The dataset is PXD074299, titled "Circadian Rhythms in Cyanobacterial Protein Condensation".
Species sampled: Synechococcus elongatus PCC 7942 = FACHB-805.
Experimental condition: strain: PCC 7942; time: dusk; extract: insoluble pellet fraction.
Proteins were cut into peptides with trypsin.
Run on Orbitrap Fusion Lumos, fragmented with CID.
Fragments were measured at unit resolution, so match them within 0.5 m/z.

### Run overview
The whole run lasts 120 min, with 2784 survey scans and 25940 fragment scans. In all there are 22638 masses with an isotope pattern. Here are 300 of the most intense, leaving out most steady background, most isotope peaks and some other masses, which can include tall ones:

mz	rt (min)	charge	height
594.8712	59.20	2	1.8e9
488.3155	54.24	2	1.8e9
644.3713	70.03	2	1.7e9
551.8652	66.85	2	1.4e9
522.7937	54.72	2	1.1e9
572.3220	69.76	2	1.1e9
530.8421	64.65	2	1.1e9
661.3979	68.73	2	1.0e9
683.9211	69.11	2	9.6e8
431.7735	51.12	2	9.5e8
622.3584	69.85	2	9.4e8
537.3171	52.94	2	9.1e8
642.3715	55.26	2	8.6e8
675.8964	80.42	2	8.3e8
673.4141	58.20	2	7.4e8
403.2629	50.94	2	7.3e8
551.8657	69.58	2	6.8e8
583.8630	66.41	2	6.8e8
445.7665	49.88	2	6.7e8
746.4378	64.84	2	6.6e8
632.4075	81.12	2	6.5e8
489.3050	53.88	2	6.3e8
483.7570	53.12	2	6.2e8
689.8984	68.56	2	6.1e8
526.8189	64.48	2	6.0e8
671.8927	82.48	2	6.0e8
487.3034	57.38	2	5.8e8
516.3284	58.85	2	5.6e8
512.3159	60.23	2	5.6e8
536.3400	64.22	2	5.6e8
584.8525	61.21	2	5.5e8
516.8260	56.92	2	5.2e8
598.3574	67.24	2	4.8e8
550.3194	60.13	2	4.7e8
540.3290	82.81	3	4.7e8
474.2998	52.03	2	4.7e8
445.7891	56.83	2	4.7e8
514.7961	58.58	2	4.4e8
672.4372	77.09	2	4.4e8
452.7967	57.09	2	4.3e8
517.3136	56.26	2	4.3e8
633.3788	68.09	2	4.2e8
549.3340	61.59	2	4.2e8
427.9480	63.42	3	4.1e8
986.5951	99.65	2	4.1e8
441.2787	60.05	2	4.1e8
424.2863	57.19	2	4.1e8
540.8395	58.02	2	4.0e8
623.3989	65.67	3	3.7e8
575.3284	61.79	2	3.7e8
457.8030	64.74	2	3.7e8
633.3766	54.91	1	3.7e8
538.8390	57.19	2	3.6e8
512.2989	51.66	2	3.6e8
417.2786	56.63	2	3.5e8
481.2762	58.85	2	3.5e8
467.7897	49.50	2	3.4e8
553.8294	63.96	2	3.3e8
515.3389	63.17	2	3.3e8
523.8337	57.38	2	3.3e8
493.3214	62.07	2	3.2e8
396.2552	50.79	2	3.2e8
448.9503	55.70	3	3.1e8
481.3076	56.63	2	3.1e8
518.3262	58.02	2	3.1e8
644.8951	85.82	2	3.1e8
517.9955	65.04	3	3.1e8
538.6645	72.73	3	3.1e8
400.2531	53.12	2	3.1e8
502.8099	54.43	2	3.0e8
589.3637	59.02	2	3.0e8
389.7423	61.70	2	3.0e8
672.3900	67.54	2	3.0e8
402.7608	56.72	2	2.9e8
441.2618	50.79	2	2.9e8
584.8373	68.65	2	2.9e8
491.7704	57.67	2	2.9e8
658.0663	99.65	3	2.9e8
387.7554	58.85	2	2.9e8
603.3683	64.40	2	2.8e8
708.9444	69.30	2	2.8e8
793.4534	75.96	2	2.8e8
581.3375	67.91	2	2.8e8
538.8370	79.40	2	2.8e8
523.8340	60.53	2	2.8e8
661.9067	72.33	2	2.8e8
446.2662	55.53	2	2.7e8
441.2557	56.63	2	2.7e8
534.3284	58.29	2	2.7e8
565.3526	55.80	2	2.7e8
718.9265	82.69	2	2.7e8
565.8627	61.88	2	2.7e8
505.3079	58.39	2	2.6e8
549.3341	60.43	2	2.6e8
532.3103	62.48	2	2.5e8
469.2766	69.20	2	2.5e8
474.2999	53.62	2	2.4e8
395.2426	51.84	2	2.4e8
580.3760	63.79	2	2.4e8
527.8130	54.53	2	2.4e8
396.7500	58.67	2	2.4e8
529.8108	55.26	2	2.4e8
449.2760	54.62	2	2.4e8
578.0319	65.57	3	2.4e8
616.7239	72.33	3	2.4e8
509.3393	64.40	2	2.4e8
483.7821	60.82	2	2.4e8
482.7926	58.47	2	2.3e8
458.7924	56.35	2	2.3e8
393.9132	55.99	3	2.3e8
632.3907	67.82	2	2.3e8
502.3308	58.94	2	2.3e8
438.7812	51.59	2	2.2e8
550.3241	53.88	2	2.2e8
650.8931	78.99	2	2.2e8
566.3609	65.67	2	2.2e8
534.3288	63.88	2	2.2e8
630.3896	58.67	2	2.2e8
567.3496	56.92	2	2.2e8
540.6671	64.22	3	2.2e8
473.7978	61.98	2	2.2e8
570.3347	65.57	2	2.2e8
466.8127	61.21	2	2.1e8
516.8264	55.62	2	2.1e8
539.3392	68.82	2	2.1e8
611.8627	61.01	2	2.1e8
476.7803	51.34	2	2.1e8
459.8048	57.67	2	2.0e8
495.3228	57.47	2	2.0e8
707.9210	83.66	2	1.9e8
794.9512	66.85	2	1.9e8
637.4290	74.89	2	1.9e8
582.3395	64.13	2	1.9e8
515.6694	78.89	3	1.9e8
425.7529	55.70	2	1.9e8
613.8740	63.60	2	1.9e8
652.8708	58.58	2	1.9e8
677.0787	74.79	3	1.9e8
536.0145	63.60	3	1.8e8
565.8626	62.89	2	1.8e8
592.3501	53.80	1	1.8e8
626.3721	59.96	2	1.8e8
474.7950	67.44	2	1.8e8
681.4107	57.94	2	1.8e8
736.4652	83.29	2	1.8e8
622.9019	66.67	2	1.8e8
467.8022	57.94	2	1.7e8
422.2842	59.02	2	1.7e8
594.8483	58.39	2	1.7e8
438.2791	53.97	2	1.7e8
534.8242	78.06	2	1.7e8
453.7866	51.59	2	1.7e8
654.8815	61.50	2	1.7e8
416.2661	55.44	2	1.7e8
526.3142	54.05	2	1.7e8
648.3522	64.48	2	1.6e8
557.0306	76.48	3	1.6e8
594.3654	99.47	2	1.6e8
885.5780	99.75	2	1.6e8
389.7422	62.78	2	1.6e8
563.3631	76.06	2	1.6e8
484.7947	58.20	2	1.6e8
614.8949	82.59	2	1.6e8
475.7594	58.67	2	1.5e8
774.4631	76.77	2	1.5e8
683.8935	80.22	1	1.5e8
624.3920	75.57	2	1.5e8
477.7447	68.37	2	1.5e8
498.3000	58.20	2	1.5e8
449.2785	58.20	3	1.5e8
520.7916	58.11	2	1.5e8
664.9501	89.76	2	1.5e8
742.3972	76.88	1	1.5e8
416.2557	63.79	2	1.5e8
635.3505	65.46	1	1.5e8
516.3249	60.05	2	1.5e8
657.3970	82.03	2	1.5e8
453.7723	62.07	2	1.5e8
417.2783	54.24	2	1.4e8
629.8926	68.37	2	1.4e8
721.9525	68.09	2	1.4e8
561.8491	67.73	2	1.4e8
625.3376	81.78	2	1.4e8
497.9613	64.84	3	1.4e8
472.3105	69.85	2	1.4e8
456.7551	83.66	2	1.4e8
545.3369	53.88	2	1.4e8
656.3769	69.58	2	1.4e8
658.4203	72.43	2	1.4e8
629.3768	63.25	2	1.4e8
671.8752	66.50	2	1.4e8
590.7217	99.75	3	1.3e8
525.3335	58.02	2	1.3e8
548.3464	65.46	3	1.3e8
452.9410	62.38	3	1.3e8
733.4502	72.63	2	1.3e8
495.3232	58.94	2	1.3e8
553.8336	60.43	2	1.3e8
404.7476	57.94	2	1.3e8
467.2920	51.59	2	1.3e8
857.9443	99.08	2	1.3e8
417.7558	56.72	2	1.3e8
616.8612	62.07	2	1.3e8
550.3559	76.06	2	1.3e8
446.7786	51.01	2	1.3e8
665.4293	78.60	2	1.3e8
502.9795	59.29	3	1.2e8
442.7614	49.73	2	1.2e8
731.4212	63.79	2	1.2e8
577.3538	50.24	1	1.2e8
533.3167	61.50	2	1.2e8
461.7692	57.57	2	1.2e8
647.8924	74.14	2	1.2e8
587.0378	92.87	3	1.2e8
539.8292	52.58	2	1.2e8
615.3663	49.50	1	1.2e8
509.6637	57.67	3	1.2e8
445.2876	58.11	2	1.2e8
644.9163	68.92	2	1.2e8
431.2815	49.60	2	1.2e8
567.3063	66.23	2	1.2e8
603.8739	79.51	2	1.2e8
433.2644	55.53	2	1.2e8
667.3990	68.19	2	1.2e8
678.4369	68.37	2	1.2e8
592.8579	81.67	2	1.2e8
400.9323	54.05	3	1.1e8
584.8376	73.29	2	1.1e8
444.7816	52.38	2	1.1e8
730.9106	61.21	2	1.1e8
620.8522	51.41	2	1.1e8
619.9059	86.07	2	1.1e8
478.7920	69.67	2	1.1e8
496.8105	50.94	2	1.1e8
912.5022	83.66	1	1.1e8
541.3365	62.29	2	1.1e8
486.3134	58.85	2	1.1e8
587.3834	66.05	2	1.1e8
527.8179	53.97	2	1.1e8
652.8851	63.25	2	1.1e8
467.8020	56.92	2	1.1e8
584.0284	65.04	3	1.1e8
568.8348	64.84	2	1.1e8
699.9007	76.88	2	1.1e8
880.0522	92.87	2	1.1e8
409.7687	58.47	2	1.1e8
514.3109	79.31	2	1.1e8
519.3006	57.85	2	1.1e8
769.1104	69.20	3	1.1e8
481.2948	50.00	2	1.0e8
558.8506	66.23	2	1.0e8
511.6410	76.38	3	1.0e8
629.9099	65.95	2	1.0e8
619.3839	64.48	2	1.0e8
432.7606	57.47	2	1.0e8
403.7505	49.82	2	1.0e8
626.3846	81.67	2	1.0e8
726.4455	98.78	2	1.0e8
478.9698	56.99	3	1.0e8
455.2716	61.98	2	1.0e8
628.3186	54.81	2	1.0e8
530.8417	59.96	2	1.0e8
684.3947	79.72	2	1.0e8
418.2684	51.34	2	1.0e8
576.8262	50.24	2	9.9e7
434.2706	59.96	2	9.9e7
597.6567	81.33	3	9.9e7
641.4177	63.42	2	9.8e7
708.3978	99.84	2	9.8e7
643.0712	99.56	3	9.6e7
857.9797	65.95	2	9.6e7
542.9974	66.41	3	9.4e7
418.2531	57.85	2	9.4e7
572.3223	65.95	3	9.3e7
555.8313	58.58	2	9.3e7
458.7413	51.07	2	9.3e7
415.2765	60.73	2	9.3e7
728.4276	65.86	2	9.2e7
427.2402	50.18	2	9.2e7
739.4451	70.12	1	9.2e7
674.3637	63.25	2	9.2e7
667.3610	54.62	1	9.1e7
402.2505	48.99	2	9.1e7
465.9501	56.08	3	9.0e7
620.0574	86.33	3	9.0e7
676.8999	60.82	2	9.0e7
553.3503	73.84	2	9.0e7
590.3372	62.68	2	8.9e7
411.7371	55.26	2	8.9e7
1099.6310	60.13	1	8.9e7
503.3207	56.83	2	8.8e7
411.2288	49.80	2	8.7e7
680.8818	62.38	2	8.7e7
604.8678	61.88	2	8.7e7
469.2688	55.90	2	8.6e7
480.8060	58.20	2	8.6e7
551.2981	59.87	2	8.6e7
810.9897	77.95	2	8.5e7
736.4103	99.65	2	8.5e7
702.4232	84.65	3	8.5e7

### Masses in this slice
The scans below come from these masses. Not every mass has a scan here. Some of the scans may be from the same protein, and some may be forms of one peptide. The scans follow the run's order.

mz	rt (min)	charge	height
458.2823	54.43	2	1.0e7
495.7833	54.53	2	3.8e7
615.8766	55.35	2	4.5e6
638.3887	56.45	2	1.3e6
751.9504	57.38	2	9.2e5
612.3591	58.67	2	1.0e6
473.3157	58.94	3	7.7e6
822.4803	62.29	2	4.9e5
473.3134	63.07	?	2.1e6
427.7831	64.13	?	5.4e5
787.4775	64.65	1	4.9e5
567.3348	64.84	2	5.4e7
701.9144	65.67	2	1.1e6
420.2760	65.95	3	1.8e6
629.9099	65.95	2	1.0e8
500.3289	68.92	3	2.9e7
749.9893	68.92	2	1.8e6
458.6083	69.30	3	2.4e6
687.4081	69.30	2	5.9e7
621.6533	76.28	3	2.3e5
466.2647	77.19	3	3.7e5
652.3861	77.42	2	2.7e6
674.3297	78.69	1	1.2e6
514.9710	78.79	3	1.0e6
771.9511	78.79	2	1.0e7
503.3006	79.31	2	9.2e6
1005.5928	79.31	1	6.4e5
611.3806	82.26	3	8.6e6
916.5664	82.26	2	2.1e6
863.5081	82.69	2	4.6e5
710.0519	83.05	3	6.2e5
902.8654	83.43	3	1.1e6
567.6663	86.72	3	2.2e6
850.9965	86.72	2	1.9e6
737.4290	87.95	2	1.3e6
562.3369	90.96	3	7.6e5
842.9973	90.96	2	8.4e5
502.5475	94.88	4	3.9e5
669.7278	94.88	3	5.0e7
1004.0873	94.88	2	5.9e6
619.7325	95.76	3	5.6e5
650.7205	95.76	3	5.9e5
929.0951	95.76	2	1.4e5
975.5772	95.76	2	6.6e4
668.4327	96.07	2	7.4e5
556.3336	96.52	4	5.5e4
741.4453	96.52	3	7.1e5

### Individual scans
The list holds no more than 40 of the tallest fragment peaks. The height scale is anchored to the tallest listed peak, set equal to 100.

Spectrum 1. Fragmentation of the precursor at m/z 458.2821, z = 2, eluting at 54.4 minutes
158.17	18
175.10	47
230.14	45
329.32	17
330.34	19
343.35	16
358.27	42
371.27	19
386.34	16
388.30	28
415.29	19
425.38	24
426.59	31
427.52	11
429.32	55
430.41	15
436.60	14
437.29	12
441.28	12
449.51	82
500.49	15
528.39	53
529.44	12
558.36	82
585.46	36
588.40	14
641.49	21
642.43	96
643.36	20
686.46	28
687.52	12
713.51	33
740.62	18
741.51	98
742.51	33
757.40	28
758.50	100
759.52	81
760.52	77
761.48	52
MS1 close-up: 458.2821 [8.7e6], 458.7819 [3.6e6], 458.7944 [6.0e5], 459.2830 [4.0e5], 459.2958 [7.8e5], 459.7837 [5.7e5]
Peak identities: y1-NH3 (158.17), y1 (175.10), a1 (330.34), b1 (358.27), y4-NH3 (371.27), y4 (388.30), b2 (415.29), prec-H2O^2+ (449.51), a3 (500.49), b3 (528.39), b3 isotope (529.44), y6 (558.36), b4 (585.46), b5 (642.43), b5 isotope (643.36), b6 (741.51), b6 isotope (742.51)
Candidate sequences:
- [+229.1629]-QGIGGVR, probability 99%

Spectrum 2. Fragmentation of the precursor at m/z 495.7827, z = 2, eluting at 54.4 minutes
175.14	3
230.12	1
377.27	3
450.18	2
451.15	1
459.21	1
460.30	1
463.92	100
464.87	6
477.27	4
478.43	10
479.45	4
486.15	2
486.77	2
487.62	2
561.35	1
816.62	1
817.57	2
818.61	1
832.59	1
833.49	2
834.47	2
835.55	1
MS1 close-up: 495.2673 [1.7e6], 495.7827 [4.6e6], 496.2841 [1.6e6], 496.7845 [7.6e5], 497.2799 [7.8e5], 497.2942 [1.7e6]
Peak identities: y1 (175.14), b1 (377.27), b2 (478.43), b2 isotope (479.45)
Candidate sequences:
- [+229.1629]-M[+15.9949]TLAPGR, probability 65%
- [+229.1629]-M[+15.9949]ALPSAR, probability 5%
- other, probability 30%

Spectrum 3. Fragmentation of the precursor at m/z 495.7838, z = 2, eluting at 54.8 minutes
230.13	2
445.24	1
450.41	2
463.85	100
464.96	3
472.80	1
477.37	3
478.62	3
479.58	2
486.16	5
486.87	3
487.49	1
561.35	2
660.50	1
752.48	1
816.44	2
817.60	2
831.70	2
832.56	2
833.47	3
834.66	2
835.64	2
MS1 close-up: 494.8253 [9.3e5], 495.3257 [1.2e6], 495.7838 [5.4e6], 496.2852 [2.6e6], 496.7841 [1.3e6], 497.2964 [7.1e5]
Peak identities: a2 (450.41), prec-H2O^2+ (486.87), b6 (816.44)
Candidate sequences:
- [+229.1629]-M[+15.9949]TLAPGR, probability 90%

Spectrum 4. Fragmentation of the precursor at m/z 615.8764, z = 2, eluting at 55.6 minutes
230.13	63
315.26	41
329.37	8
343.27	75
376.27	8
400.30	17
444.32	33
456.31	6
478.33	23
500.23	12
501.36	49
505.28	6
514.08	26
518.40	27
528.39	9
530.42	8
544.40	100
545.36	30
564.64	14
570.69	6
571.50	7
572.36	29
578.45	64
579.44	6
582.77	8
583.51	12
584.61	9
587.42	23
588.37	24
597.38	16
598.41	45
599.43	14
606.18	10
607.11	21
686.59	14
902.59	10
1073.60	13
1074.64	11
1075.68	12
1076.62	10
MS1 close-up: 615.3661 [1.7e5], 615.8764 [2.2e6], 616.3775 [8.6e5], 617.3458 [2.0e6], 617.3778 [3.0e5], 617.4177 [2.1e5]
Peak identities: b1 (329.37), b5^2+ (478.33), b6^2+ (514.08), b7^2+ (578.45), prec-H2O^2+ (607.11), b2 (686.59), y7 (902.59)
Candidate sequences:
- [+229.1629]-VK[+229.1629]PATAEG, probability 80%
- other, probability 20%

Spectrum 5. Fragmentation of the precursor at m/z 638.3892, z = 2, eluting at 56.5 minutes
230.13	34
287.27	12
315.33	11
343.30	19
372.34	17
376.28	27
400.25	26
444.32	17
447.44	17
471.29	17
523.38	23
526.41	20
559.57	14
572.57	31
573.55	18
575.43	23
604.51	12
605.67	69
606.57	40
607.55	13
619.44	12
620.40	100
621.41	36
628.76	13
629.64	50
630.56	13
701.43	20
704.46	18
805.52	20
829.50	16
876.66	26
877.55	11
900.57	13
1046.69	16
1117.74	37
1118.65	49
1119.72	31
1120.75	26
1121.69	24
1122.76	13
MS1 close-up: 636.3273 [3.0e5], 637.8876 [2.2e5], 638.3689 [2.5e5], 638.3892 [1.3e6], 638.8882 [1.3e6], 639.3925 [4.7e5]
Peak identities: b1 (287.27), a2 (372.34), y1 (376.28), b2 (400.25), y2 (447.44), b3 (471.29), b4 (572.57), y3 (575.43), prec-H2O^2+ (629.64), b5 (701.43), y4 (704.46), y5 (805.52), b6 (829.50), y6 (876.66), y6 isotope (877.55), b7 (900.57)
Candidate sequences:
- [+229.1629]-GIATEQAK[+229.1629], probability 99%

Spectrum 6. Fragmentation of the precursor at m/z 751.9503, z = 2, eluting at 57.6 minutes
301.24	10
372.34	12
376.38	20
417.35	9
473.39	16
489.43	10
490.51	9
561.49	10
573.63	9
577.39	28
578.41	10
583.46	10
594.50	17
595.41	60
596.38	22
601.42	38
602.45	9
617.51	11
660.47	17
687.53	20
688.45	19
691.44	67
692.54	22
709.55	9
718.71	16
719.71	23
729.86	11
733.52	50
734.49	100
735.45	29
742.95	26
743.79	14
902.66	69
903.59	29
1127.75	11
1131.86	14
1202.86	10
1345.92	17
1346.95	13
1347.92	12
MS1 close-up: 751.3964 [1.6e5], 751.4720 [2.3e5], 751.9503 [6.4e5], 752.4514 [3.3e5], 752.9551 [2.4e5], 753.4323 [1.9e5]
Peak identities: b1 (301.24), b2 (372.34), y1 (376.38), b3 (473.39), y2 (489.43), b4-H2O (583.46), b4 (601.42), b4 isotope (602.45), y3 (617.51), prec-H2O^2+ (742.95), y6 (902.66), y6 isotope (903.59), b9 (1127.75), y8 (1131.86), y9 (1202.86)
Candidate sequences:
- [+229.1629]-AATQPSTQLK[+229.1629], probability 99%

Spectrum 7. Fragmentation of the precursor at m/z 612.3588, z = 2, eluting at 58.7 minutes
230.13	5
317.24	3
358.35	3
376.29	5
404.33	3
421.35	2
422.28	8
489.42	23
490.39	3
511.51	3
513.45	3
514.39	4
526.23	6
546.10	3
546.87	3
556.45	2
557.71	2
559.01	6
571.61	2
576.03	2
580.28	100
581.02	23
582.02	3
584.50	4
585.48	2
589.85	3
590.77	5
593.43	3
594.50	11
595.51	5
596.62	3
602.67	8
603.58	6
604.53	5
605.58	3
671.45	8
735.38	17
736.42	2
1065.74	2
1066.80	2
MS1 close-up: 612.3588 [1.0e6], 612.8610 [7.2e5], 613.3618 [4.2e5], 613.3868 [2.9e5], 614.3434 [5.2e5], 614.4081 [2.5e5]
Peak identities: b1 (317.24), y1-H2O (358.35), y1 (376.29), y2 (489.42), y2 isotope (490.39), b5 (735.38), b5 isotope (736.42)
Candidate sequences:
- [+229.1629]-SM[+15.9949]GVN[+0.9840]LK[+229.1629], probability 95%

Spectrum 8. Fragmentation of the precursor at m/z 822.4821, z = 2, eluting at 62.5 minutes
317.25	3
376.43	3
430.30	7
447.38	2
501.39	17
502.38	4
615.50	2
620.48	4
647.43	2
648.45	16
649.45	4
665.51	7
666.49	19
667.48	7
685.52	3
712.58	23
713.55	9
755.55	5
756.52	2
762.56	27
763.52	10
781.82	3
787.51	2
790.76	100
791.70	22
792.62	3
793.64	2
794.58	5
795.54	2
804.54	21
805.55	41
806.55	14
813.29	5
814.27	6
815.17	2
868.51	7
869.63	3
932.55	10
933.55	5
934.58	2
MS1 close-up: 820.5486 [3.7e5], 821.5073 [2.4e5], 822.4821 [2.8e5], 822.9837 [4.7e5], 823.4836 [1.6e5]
Peak identities: y1 (376.43), y2-NH3 (430.30), y2 (447.38), y3-NH3 (501.39), y3-NH3 isotope (502.38), y4 (615.50), y5 (712.58), y5 isotope (713.55), b6 (932.55), b6 isotope (933.55)
Candidate sequences:
- [+229.1629]-LM[+15.9949]NSQLPPAAK[+229.1629], probability 90%

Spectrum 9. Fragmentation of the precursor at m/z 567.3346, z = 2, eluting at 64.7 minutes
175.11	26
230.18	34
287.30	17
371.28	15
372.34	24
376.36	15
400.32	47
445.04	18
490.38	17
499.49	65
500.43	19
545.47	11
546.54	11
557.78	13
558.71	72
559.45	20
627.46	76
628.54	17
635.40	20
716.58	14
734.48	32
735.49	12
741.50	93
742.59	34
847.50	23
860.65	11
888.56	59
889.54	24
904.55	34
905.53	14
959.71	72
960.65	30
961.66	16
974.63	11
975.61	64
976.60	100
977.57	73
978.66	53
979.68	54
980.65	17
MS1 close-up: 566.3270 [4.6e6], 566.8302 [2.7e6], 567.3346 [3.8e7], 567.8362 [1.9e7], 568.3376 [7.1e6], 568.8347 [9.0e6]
Peak identities: y1 (175.11), b1 (287.30), a2 (372.34), b2 (400.32), y4-NH3 (490.38), b3 (499.49), b3 isotope (500.43), prec-H2O^2+ (558.71), b4 (627.46), b4 isotope (628.54), y5 (635.40), y6 (734.48), y6 isotope (735.49), b5 (741.50), b5 isotope (742.59), y7 (847.50), b6 (888.56), b6 isotope (889.54), b7 (959.71), b7 isotope (960.65)
Candidate sequences:
- [+229.1629]-GLVQNFAR, probability 99%

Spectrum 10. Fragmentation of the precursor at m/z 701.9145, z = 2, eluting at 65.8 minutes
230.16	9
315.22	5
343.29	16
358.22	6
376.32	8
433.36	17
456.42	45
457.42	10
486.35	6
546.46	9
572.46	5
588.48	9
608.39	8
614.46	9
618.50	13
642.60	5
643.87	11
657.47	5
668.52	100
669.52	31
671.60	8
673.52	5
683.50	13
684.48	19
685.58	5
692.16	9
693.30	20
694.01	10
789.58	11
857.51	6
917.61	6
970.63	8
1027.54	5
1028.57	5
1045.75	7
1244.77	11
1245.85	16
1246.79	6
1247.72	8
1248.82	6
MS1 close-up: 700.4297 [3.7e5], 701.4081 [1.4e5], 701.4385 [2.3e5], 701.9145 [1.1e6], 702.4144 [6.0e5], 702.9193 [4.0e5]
Peak identities: b1 (358.22), y1 (376.32), y2 (433.36), b2 (486.35), y3 (546.46), b3 (614.46), b4 (671.60), prec-H2O^2+ (693.30), y5 (789.58), b5 (857.51), y6 (917.61), b6 (970.63), b7 (1027.54), y7 (1045.75)
Candidate sequences:
- [+229.1629]-QQQGWLGK[+229.1629], probability 99%

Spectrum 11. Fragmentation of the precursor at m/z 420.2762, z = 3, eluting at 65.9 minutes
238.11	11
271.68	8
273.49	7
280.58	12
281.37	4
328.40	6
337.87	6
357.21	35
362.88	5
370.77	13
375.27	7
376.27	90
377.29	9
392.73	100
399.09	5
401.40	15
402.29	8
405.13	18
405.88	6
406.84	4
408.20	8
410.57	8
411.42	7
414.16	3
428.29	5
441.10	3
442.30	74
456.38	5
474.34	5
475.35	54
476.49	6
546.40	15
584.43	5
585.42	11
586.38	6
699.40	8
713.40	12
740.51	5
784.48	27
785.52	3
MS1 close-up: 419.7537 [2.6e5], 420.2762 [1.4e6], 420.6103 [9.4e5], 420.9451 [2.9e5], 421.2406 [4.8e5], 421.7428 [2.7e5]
Peak identities: y2^2+ (238.11), y4^2+ (337.87), b4^2+ (357.21), y1 (376.27), y1 isotope (377.29), b5^2+ (392.73), a2 (428.29), b6^2+ (442.30), b2 (456.38), y2 (475.35), y2 isotope (476.49), y3 (546.40), b3 (585.42), b4 (713.40), b5 (784.48)
Candidate sequences:
- [+229.1629]-IIEQAVK[+229.1629], probability 99%

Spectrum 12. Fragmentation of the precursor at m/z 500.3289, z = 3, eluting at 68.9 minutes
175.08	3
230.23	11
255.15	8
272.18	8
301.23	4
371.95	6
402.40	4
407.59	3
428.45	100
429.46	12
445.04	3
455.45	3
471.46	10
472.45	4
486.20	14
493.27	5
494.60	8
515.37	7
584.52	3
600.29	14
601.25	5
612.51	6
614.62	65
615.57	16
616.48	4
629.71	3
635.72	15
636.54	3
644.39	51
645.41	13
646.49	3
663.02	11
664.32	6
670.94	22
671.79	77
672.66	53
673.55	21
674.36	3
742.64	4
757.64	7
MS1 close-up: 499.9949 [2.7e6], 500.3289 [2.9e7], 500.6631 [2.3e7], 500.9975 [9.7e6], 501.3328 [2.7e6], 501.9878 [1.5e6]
Peak identities: y1 (175.08), y2-NH3 (255.15), y2 (272.18), b1 (301.23), y4^2+ (371.95), b2 (402.40), y5^2+ (428.45), prec-H2O^3+ (494.60), b3 (515.37), y8^2+ (600.29), y3-NH3 (612.51), b7^2+ (614.62), b4 (644.39), b4 isotope (645.41), b8^2+ (663.02), y4 (742.64), b5 (757.64)
Candidate sequences:
- [+229.1629]-ATIELLK[+229.1629]PR, probability 99%

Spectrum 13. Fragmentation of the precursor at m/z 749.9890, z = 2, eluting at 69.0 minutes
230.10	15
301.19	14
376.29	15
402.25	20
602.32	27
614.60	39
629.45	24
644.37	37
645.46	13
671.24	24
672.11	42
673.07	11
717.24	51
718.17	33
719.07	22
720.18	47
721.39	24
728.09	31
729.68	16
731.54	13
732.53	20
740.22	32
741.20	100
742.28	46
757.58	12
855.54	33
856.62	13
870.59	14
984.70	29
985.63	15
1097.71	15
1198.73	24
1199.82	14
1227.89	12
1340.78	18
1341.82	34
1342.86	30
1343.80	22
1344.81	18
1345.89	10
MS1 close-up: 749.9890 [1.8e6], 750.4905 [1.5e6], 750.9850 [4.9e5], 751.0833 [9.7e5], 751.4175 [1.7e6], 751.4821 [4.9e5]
The same neutral mass as scan 12, in a different charge state and at about the same time. The peaks in common include that scan's b1, b2, b4, b5 and b7^2+.
Peak identities: b1 (301.19), b2 (402.25), b7^2+ (614.60), y3 (629.45), b4 (644.37), b4 isotope (645.46), prec-H2O^2+ (741.20), b5 (757.58), y5 (855.54), y5 isotope (856.62), b6 (870.59), y6 (984.70), y6 isotope (985.63), y7 (1097.71), y8 (1198.73), y8 isotope (1199.82), b7 (1227.89)
Candidate sequences:
- [+229.1629]-ATIELLK[+229.1629]PR, probability 99%

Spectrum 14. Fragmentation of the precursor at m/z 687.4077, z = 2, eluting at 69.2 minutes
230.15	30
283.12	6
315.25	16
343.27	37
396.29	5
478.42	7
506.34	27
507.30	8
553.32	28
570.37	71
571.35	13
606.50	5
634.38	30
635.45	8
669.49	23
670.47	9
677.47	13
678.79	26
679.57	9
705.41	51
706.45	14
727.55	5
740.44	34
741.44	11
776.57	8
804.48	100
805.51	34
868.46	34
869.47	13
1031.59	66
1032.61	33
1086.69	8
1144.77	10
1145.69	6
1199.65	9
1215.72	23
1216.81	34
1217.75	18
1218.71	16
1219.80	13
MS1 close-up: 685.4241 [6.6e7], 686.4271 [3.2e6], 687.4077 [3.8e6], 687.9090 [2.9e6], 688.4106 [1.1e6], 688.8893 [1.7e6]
Peak identities: a1 (315.25), b1 (343.27), a2 (478.42), b2 (506.34), b2 isotope (507.30), y5-NH3 (553.32), y5 (570.37), y5 isotope (571.35), a3 (606.50), b3 (634.38), b3 isotope (635.45), y6 (669.49), y6 isotope (670.47), a4 (677.47), b4 (705.41), b4 isotope (706.45), y7 (740.44), y7 isotope (741.44), a5 (776.57), b5 (804.48), b5 isotope (805.51), y8 (868.46), y8 isotope (869.47), y9 (1031.59), y9 isotope (1032.61), b8 (1086.69), b9 (1199.65)
Candidate sequences:
- [+229.1629]-LYQAVPANLR, probability 99%

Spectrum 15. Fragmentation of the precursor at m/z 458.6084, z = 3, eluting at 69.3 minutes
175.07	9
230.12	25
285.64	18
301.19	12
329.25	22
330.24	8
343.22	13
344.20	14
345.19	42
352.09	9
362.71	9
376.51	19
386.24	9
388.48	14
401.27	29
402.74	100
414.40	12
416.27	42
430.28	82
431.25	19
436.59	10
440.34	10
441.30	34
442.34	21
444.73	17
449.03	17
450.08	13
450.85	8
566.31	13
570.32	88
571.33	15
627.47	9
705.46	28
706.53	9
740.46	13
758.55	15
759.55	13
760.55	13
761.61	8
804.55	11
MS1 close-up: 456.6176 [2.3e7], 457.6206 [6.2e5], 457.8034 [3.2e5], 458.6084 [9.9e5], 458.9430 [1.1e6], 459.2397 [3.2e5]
The same neutral mass as scan 14, in a different charge state and at about the same time. Shared peaks include scan 14's b1, b4, b5, y5 and y7.
Peak identities: y1 (175.07), y5^2+ (285.64), b1 (343.22), b5^2+ (402.74), y5 (570.32), y5 isotope (571.33), b4 (705.46), b4 isotope (706.53), y7 (740.46), b5 (804.55)
Candidate sequences:
- [+229.1629]-LYQAVPANLR, probability 95%

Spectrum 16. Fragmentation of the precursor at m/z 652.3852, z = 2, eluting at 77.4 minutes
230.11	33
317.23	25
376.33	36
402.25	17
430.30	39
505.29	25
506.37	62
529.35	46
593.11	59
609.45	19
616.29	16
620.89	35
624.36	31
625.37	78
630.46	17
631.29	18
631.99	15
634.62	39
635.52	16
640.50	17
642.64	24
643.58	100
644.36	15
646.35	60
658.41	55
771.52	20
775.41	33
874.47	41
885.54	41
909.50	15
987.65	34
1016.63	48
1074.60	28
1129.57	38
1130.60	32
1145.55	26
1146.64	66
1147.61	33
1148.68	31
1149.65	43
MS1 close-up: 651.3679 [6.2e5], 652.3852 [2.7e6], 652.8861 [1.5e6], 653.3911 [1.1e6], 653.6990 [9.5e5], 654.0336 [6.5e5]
Peak identities: b1 (317.23), y3-NH3 or a2 (402.25), b2 (430.30), b3 (529.35), a4 (630.46), b4-H2O (640.50), prec-H2O^2+ (643.58), y5 (646.35), b4 (658.41), b5 (771.52), y6 (775.41), y7 (874.47), b6 (885.54), y8 (987.65), b7 (1016.63), b8 (1129.57), b8 isotope (1130.60)
Candidate sequences:
- [+229.1629]-SLVELNMIR, probability 99%

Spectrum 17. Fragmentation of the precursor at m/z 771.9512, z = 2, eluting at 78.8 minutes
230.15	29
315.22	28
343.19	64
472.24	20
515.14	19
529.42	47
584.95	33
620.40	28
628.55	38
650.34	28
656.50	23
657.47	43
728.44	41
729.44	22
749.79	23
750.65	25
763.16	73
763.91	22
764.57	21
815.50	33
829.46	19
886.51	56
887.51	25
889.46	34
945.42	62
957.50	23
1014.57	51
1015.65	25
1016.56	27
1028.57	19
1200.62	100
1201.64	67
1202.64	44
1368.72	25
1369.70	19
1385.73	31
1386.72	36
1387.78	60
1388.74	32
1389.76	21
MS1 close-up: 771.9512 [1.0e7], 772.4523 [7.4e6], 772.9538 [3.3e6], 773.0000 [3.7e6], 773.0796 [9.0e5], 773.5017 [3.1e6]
Peak identities: a1 (315.22), b1 (343.19), b2 (529.42), b3 (657.47), b4 (728.44), b4 isotope (729.44), prec-H2O^2+ (763.16), y7 (815.50), b5 (829.46), y8 (886.51), y8 isotope (887.51), b6 (957.50), y9 (1014.57), y9 isotope (1015.65), b7 (1028.57), y10 (1200.62), y10 isotope (1201.64), b10 (1368.72), b10 isotope (1369.70)
Candidate sequences:
- [+229.1629]-LWQATQANLLR, probability 99%

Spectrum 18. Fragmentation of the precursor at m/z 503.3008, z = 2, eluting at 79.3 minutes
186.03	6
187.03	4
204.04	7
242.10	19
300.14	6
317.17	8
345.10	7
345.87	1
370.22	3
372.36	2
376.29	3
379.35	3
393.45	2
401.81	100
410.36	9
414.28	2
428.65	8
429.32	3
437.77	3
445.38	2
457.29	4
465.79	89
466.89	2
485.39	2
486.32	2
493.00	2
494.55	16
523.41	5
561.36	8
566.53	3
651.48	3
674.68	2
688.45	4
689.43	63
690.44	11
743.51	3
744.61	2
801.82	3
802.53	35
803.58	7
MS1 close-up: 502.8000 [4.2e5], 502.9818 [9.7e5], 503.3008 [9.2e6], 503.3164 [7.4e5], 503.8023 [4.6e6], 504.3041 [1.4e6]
Peak identities: y2-H2O (186.03), y2 (204.04), y3-NH3 (300.14), y3 (317.17), b2 (414.28), y4 (445.38), prec-H2O^2+ (494.55), b3 (561.36), b4 (689.43), b4 isotope (690.44), b5 (802.53), b5 isotope (803.58)
Candidate sequences:
- [+229.1629]-LAFQLQG, probability 85%
- other, probability 15%

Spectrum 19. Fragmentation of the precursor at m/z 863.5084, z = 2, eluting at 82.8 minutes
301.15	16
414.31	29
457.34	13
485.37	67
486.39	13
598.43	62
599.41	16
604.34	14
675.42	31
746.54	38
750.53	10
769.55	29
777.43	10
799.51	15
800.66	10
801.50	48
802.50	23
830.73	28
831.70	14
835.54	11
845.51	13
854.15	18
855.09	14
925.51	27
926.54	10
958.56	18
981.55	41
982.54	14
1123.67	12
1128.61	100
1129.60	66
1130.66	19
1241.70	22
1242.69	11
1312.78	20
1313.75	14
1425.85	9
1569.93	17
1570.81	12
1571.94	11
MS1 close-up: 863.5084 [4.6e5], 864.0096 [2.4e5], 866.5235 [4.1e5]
Peak identities: b1 (301.15), b2 (414.31), a3 (457.34), b3 (485.37), b3 isotope (486.39), b4 (598.43), b4 isotope (599.41), y7 (801.50), y7 isotope (802.50), b7 (925.51), b7 isotope (926.54), y10 (1128.61), y10 isotope (1129.60), y11 (1241.70), y11 isotope (1242.69), y12 (1312.78), y12 isotope (1313.75), y13 (1425.85)
Candidate sequences:
- [+229.1629]-AIALPTEPFLAPTR, probability 90%

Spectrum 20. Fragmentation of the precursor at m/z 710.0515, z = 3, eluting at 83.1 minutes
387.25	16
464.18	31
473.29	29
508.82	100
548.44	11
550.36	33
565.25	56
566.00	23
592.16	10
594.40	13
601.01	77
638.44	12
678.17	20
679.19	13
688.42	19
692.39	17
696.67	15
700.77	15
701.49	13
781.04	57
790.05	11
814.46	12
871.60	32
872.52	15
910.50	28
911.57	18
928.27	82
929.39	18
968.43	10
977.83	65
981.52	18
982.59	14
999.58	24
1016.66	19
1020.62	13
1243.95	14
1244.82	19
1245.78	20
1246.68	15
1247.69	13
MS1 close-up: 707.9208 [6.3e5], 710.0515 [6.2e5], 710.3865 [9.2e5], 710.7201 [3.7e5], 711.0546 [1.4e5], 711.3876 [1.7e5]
Peak identities: y3 (387.25), b9^2+ (508.82), y4 (550.36), b10^2+ (565.25), b11^2+ (601.01), b5 (688.42), y12^2+ (692.39), b14-H2O^2+ (781.04), b14^2+ or y15-H2O^2+ (790.05), y6 (814.46), b15^2+ (871.60), y7-H2O (910.50), y7-H2O isotope (911.57), b16^2+ (928.27), b17^2+ (977.83), y8-H2O (981.52), y8-H2O isotope (982.59), y8 (999.58), b9 (1016.66)
Candidate sequences:
- [+229.1629]-C[+57.0215]AAGVGSLAIANTYYLVR, probability 99%

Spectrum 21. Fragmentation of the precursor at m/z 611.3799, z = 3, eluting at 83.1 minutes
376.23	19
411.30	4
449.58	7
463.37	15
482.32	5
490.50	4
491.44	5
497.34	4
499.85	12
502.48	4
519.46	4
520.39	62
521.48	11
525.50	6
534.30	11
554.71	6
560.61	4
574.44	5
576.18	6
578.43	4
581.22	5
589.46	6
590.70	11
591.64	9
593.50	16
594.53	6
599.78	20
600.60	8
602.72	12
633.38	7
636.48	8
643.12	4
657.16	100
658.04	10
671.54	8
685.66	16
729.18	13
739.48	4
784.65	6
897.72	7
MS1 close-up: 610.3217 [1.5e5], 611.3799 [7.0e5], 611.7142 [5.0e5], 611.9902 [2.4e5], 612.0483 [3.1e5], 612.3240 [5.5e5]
Peak identities: y1 (376.23), b6^2+ (449.58), y2 (463.37), b7^2+ (499.85), y3 (520.39), y3 isotope (521.48), b8-H2O^2+ (534.30), y4 (633.38), b10^2+ (657.16), b4 (671.54), b11^2+ or y11-H2O^2+ (685.66), b12^2+ (729.18), b5 (784.65), b6 (897.72)
Candidate sequences:
- [+229.1629]-NTLIILTSNIGSK[+229.1629], probability 99%

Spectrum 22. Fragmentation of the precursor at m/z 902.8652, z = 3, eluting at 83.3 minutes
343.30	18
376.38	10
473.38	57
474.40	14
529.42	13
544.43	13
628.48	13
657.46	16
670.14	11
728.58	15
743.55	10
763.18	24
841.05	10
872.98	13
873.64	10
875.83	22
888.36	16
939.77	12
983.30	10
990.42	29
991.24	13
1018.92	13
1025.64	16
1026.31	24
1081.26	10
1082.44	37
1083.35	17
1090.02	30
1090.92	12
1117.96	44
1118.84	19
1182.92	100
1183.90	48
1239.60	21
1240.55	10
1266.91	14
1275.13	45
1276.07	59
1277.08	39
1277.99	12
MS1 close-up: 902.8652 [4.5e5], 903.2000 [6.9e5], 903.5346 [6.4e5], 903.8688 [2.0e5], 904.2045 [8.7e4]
Relative to scan 17, the neutral mass is about 1163.69 Da heavier. Recurring here: scan 17's b1, b2, b3 and b4.
Peak identities: b1 (343.30), y1 (376.38), y2 (473.38), y2 isotope (474.40), b2 (529.42), y3 (544.43), b9^2+ (628.48), b3 (657.46), y10^2+ (670.14), b4 (728.58), y5 (743.55), b11^2+ (763.18), y14^2+ (875.83), y15^2+ (939.77), y16^2+ (990.42), y17^2+ (1025.64), b17^2+ (1082.44), y18^2+ (1090.02), b18^2+ (1117.96), y19^2+ (1182.92)
Candidate sequences:
- [+229.1629]-LWQATQANLLRPLTQAQAPK[+229.1629], probability 99%

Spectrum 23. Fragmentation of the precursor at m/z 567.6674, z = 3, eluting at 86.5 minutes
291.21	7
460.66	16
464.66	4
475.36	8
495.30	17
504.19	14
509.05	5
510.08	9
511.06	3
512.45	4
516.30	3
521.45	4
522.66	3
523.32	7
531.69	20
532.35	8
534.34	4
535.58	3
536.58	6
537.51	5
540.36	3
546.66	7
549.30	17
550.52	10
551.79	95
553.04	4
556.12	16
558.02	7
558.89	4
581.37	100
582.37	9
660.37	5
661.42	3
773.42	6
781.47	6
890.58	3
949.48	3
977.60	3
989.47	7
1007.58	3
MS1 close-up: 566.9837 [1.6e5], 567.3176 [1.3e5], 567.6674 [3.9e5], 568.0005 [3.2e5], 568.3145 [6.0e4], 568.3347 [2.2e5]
Peak identities: y5^2+ (291.21), b6^2+ (460.66), y8^2+ (464.66), b7-H2O^2+ (495.30), b7^2+ (504.19), y9^2+ (521.45), b8-H2O^2+ (551.79), y5 (581.37), y5 isotope (582.37), b4 (660.37), b5 (773.42), y7 (781.47), b7-H2O (989.47), b7 (1007.58)
Candidate sequences:
- [+229.1629]-TESILM[+15.9949]SLPPLVR, probability 99%

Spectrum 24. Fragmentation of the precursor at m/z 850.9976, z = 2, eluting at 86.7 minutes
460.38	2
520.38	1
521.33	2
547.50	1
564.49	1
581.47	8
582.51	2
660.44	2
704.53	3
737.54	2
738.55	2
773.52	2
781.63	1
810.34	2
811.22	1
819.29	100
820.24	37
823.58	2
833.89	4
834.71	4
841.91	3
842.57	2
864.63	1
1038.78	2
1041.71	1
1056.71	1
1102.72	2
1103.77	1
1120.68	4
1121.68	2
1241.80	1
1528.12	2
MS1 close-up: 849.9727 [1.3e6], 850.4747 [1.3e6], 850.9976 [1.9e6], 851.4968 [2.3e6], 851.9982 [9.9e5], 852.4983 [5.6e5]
Same neutral mass as scan 23, in a different charge state and at about the same time. The peaks in common include scan 23's b4, b5 and y5.
Peak identities: b2 (460.38), y5 (581.47), y5 isotope (582.51), b4 (660.44), b5 (773.52), prec-H2O^2+ (841.91), b8-H2O (1102.72), b8-H2O isotope (1103.77), b8 (1120.68), b8 isotope (1121.68)
Candidate sequences:
- [+229.1629]-TESILM[+15.9949]SLPPLVR, probability 90%

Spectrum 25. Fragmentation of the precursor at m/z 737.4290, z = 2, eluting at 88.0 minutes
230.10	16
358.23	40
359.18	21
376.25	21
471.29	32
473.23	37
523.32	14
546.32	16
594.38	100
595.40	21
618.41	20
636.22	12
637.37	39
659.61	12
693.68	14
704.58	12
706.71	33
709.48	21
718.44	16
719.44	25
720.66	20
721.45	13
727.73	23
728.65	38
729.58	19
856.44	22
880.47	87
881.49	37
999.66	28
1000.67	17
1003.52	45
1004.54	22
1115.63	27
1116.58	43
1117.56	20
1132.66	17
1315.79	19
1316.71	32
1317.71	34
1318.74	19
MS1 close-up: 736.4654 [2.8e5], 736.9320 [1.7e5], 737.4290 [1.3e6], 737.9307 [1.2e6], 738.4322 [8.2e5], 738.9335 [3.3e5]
Peak identities: no ion series assigned
Candidate sequences: no peptide assigned

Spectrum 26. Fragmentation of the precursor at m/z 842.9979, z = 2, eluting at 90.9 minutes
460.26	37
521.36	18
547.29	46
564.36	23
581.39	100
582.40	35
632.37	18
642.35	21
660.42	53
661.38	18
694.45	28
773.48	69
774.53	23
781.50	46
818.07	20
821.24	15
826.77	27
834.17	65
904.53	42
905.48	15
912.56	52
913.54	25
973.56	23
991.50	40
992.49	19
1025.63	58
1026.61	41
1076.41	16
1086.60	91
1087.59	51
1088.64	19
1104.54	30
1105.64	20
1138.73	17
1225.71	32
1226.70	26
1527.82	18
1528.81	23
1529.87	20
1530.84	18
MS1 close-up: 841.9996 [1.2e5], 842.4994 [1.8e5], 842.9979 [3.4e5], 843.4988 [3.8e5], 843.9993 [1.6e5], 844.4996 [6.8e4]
Compared with scan 23, this peptide measures about 16.00 Da lighter. Recurring here: scan 23's b4, b5, y5 and y7. Shifted by that mass: that scan's b7 to 991.50.
Peak identities: b2 (460.26), b3 (547.29), y5-NH3 (564.36), y5 (581.39), y5 isotope (582.40), a4 (632.37), b4-H2O (642.35), b4 (660.42), b4 isotope (661.38), y6 (694.45), b5 (773.48), b5 isotope (774.53), y7 (781.50), prec-H2O^2+ (834.17), b6 (904.53), b6 isotope (905.48), y8 (912.56), y8 isotope (913.54), b7-H2O (973.56), b7 (991.50), b7 isotope (992.49), y9 (1025.63), y9 isotope (1026.61), b8-H2O (1086.60), b8-H2O isotope (1087.59), b8 (1104.54), b8 isotope (1105.64), y10 (1138.73), y11 (1225.71), y11 isotope (1226.70)
Candidate sequences:
- [+229.1629]-TESILMSLPPLVR, probability 99%

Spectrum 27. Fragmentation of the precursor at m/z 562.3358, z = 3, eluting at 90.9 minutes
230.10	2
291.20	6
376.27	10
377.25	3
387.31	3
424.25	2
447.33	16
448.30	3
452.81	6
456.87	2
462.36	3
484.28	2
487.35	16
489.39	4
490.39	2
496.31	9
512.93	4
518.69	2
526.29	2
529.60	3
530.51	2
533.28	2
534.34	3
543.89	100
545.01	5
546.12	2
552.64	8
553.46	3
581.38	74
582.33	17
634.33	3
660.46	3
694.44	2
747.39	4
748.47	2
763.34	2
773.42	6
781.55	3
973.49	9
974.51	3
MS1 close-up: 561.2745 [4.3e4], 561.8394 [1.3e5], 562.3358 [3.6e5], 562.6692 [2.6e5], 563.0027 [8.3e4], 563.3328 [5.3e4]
The same neutral mass as scan 26, in a different charge state and at about the same time. Shared peaks include scan 26's b4, b5, y5, y6 and y7.
Peak identities: y5^2+ (291.20), y3 (387.31), b6^2+ (452.81), b7-H2O^2+ (487.35), b7^2+ (496.31), b8-H2O^2+ (543.89), y5 (581.38), y5 isotope (582.33), b4 (660.46), y6 (694.44), b5 (773.42), y7 (781.55), b7-H2O (973.49), b7-H2O isotope (974.51)
Candidate sequences:
- [+229.1629]-TESILMSLPPLVR, probability 99%

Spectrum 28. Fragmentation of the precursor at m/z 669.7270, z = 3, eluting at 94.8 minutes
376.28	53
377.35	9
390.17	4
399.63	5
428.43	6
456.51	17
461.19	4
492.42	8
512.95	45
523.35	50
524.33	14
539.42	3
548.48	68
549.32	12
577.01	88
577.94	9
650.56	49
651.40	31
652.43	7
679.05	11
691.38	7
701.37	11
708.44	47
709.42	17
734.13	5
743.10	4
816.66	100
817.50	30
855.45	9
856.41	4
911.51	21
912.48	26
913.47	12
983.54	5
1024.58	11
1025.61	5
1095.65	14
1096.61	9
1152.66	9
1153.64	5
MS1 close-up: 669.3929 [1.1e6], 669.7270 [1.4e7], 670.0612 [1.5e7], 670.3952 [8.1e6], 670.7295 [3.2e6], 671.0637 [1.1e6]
Peak identities: y1 (376.28), y1 isotope (377.35), y5^2+ (428.43), b7^2+ (456.51), y7^2+ (492.42), b8^2+ (512.95), y2 (523.35), y2 isotope (524.33), b9-H2O^2+ (539.42), b9^2+ (548.48), b10^2+ (577.01), b11^2+ (650.56), y3 (651.40), y3 isotope (652.43), b12^2+ (679.05), y4-NH3 (691.38), b5 (701.37), y4 (708.44), y4 isotope (709.42), b13-H2O^2+ (734.13), b13^2+ (743.10), b14^2+ (816.66), y5 (855.45), y5 isotope (856.41), b7 (911.51), y6 (912.48), y6 isotope (913.47), y7 (983.54), b8 (1024.58), b8 isotope (1025.61), b9 (1095.65), b10 (1152.66), b10 isotope (1153.64)
Candidate sequences:
- [+229.1629]-GVSLDPILAGFGQFK[+229.1629], probability 99%

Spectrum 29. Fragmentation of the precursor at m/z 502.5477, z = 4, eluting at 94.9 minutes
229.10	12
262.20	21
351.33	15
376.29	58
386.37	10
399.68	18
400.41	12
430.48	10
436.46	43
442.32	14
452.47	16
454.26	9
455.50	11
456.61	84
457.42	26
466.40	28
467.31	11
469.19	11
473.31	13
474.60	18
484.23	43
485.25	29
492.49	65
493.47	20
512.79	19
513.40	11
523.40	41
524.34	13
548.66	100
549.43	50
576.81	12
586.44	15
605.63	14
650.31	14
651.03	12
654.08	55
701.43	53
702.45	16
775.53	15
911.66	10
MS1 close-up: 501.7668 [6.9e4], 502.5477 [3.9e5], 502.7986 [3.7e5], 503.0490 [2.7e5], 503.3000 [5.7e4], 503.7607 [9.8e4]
Same neutral mass as scan 28, in a different charge state and at about the same time. Recurring here: that scan's b7, b7^2+, b8^2+, b10^2+, b11^2+, y1, y2 and y7^2+.
Peak identities: y2^2+ (262.20), y1 (376.29), b2 (386.37), b7^2+ (456.61), b3 (473.31), y7^2+ (492.49), b8^2+ (512.79), y2 (523.40), y2 isotope (524.34), b9^2+ or y8^2+ (548.66), b10^2+ (576.81), b4 (586.44), y9^2+ (605.63), b11^2+ (650.31), y10^2+ (654.08), b5 (701.43), b5 isotope (702.45), b7 (911.66)
Candidate sequences:
- [+229.1629]-GVSLDPILAGFGQFK[+229.1629], probability 99%

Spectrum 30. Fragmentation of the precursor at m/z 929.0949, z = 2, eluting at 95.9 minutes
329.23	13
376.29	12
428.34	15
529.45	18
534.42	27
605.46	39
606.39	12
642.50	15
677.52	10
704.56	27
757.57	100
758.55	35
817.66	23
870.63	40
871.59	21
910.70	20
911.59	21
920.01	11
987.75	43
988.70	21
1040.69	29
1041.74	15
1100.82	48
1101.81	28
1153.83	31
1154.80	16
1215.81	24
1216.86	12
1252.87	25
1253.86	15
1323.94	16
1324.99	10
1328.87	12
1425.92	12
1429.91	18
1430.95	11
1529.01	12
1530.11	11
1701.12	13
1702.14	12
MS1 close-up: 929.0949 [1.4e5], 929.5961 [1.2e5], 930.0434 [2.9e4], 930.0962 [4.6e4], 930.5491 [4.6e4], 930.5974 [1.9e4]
Peak identities: b1 (329.23), y1 (376.29), b2 (428.34), b3 (529.45), y3 (534.42), y4 (605.46), y4 isotope (606.39), b4 (642.50), y5 (704.56), b5 (757.57), b5 isotope (758.55), y6 (817.66), b6 (870.63), b6 isotope (871.59), prec-H2O^2+ (920.01), y8 (987.75), y8 isotope (988.70), b8 (1040.69), b8 isotope (1041.74), y9 (1100.82), y9 isotope (1101.81), b9 (1153.83), b9 isotope (1154.80), y10 (1215.81), y10 isotope (1216.86), b10 (1252.87), b10 isotope (1253.86), b11 (1323.94), b11 isotope (1324.99), y11 (1328.87), y12 (1429.91), y12 isotope (1430.95), y13 (1529.01), y13 isotope (1530.11)
Candidate sequences:
- [+229.1629]-VVTLDIGLLVAGTK[+229.1629], probability 99%

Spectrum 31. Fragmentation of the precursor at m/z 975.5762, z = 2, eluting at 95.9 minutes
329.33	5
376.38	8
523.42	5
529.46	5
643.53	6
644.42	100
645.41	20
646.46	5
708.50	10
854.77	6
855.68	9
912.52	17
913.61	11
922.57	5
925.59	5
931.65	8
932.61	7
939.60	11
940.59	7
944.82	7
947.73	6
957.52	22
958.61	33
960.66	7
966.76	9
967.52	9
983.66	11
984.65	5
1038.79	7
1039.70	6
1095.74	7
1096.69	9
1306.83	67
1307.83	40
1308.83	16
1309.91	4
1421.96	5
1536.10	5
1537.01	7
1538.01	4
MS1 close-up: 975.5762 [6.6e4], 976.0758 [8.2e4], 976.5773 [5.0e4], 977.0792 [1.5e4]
Compared with scan 28, this peptide measures about 57.02 Da lighter. Recurring here: scan 28's y1, y2, y4, y5, y6 and y7. Shifted by that mass: that scan's b5 to 644.42 (b4 here), b7 to 854.77 (b6 here), b9 to 1038.79 (b8 here), b10 to 1095.74 (b9 here).
Peak identities: b1 (329.33), y1 (376.38), y2 (523.42), b3 (529.46), b4 (644.42), b4 isotope (645.41), y4 (708.50), b6 (854.77), y5 (855.68), y6 (912.52), y6 isotope (913.61), a7 (939.60), prec-H2O^2+ (966.76), y7 (983.66), y7 isotope (984.65), b8 (1038.79), b9 (1095.74), y8 (1096.69), y10 (1306.83), y10 isotope (1307.83), y11 (1421.96)
Candidate sequences:
- [+229.1629]-VSLDPILAGFGQFK[+229.1629], probability 99%

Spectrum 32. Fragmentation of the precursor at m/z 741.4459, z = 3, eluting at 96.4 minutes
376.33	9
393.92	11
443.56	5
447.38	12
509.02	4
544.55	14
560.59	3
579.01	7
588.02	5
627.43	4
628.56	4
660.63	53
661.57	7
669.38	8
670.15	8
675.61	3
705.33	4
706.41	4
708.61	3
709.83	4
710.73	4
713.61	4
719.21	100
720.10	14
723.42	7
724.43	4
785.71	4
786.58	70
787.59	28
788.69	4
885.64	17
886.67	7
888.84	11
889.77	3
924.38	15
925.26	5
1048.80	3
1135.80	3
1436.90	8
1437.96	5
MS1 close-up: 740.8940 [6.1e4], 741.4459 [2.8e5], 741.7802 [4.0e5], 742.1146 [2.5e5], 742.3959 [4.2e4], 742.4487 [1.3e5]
Peak identities: y1 (376.33), y5^2+ (393.92), y2 (447.38), b8^2+ (509.02), b9^2+ (544.55), y3 (560.59), b10-H2O^2+ (579.01), b10^2+ (588.02), y10^2+ (660.63), b11^2+ (669.38), b12^2+ (719.21), y5 (786.58), y5 isotope (787.59), y6 (885.64), y6 isotope (886.67), b15^2+ (888.84), b16^2+ (924.38), y7 (1048.80), y8 (1135.80), b12 (1436.90), b12 isotope (1437.96)
Candidate sequences:
- [+229.1629]-AVYLGIGLASYVPELAK[+229.1629], probability 99%

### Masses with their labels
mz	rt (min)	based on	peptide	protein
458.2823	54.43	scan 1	[+229.1629]-QGIGGVR	Iron-sulfur cluster carrier protein (Q31P84)
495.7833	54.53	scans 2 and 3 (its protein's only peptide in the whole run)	[+229.1629]-M[+15.9949]TLAPGR	Uncharacterized protein SEC0011 (Q8KPU7) (rests on one peptide)
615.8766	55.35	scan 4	[+229.1629]-VK[+229.1629]PATAEG (uncertain)	-
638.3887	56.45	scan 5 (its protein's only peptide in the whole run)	[+229.1629]-GIATEQAK[+229.1629]	Ycf66-like protein (Q31LM4) (rests on one peptide)
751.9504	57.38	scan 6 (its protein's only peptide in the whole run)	[+229.1629]-AATQPSTQLK[+229.1629]	RNA-binding S4 (Q31N36) (rests on one peptide)
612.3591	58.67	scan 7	[+229.1629]-SM[+15.9949]GVN[+0.9840]LK[+229.1629]	ATPase (Q31RM7)
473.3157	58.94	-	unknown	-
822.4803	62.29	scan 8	[+229.1629]-LM[+15.9949]NSQLPPAAK[+229.1629]	ATPase (Q31RM7)
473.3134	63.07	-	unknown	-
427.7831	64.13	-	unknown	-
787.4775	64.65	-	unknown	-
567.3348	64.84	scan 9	[+229.1629]-GLVQNFAR	idiA
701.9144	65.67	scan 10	[+229.1629]-QQQGWLGK[+229.1629]	Hydrophobe/amphiphile efflux-1 HAE1 (Q31KM0)
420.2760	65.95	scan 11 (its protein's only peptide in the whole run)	[+229.1629]-IIEQAVK[+229.1629]	rplM (rests on one peptide)
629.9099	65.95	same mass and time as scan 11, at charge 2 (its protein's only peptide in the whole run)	[+229.1629]-IIEQAVK[+229.1629]	rplM (rests on one peptide)
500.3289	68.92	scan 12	[+229.1629]-ATIELLK[+229.1629]PR	Zn-dependent hydrolase (Q31R88)
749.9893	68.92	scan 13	[+229.1629]-ATIELLK[+229.1629]PR	Zn-dependent hydrolase (Q31R88)
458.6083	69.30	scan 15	[+229.1629]-LYQAVPANLR	idiA
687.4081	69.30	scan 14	[+229.1629]-LYQAVPANLR	idiA
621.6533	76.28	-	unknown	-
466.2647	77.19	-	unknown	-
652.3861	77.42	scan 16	[+229.1629]-SLVELNMIR	Iron-sulfur cluster carrier protein (Q31P84)
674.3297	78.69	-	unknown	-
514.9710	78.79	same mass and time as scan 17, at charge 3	[+229.1629]-LWQATQANLLR	idiA
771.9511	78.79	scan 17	[+229.1629]-LWQATQANLLR	idiA
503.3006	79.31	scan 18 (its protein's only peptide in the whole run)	[+229.1629]-LAFQLQG	sepT1 (rests on one peptide)
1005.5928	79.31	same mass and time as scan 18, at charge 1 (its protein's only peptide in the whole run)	[+229.1629]-LAFQLQG	sepT1 (rests on one peptide)
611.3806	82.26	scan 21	[+229.1629]-NTLIILTSNIGSK[+229.1629]	ATPase (Q31RM7)
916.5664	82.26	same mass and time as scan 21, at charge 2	[+229.1629]-NTLIILTSNIGSK[+229.1629]	ATPase (Q31RM7)
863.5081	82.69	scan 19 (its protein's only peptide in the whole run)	[+229.1629]-AIALPTEPFLAPTR	YggT family protein (Q31LM2) (rests on one peptide)
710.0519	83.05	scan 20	[+229.1629]-C[+57.0215]AAGVGSLAIANTYYLVR	idiA
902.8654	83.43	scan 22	[+229.1629]-LWQATQANLLRPLTQAQAPK[+229.1629]	idiA
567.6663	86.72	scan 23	[+229.1629]-TESILM[+15.9949]SLPPLVR	hemF
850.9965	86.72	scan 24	[+229.1629]-TESILM[+15.9949]SLPPLVR	hemF
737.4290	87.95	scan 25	unknown	-
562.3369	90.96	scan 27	[+229.1629]-TESILMSLPPLVR	hemF
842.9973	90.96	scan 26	[+229.1629]-TESILMSLPPLVR	hemF
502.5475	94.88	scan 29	[+229.1629]-GVSLDPILAGFGQFK[+229.1629]	idiA
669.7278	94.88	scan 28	[+229.1629]-GVSLDPILAGFGQFK[+229.1629]	idiA
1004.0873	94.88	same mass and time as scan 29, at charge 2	[+229.1629]-GVSLDPILAGFGQFK[+229.1629]	idiA
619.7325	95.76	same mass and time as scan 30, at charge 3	[+229.1629]-VVTLDIGLLVAGTK[+229.1629]	ATPase (Q31RM7)
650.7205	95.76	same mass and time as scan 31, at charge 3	[+229.1629]-VSLDPILAGFGQFK[+229.1629]	idiA
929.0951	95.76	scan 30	[+229.1629]-VVTLDIGLLVAGTK[+229.1629]	ATPase (Q31RM7)
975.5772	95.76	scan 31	[+229.1629]-VSLDPILAGFGQFK[+229.1629]	idiA
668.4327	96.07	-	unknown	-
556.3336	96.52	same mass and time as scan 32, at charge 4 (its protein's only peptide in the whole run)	[+229.1629]-AVYLGIGLASYVPELAK[+229.1629]	Uncharacterized protein (Q31KK9) (rests on one peptide)
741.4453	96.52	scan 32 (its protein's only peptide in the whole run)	[+229.1629]-AVYLGIGLASYVPELAK[+229.1629]	Uncharacterized protein (Q31KK9) (rests on one peptide)

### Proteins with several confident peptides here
- Scans 1 and 16: 2 peptides of Iron-sulfur cluster carrier protein (Synpcc7942_1105, Q31P84). These scans cover residues 23-31 and 92-98 of its 361 residues.
- Scans 7, 8, 21 and 30: 4 peptides of ATPase (Synpcc7942_0260, Q31RM7). These scans cover residues 51-57, 238-251, 403-413 and 653-665 of its 824 residues.
- Scans 9, 14, 15, 17, 20, 22, 28, 29 and 31: 7 peptides of Iron deficiency-induced protein A (idiA, Q31L64). These scans cover residues 101-130, 205-212, 225-242 and 317-331 of its 357 residues.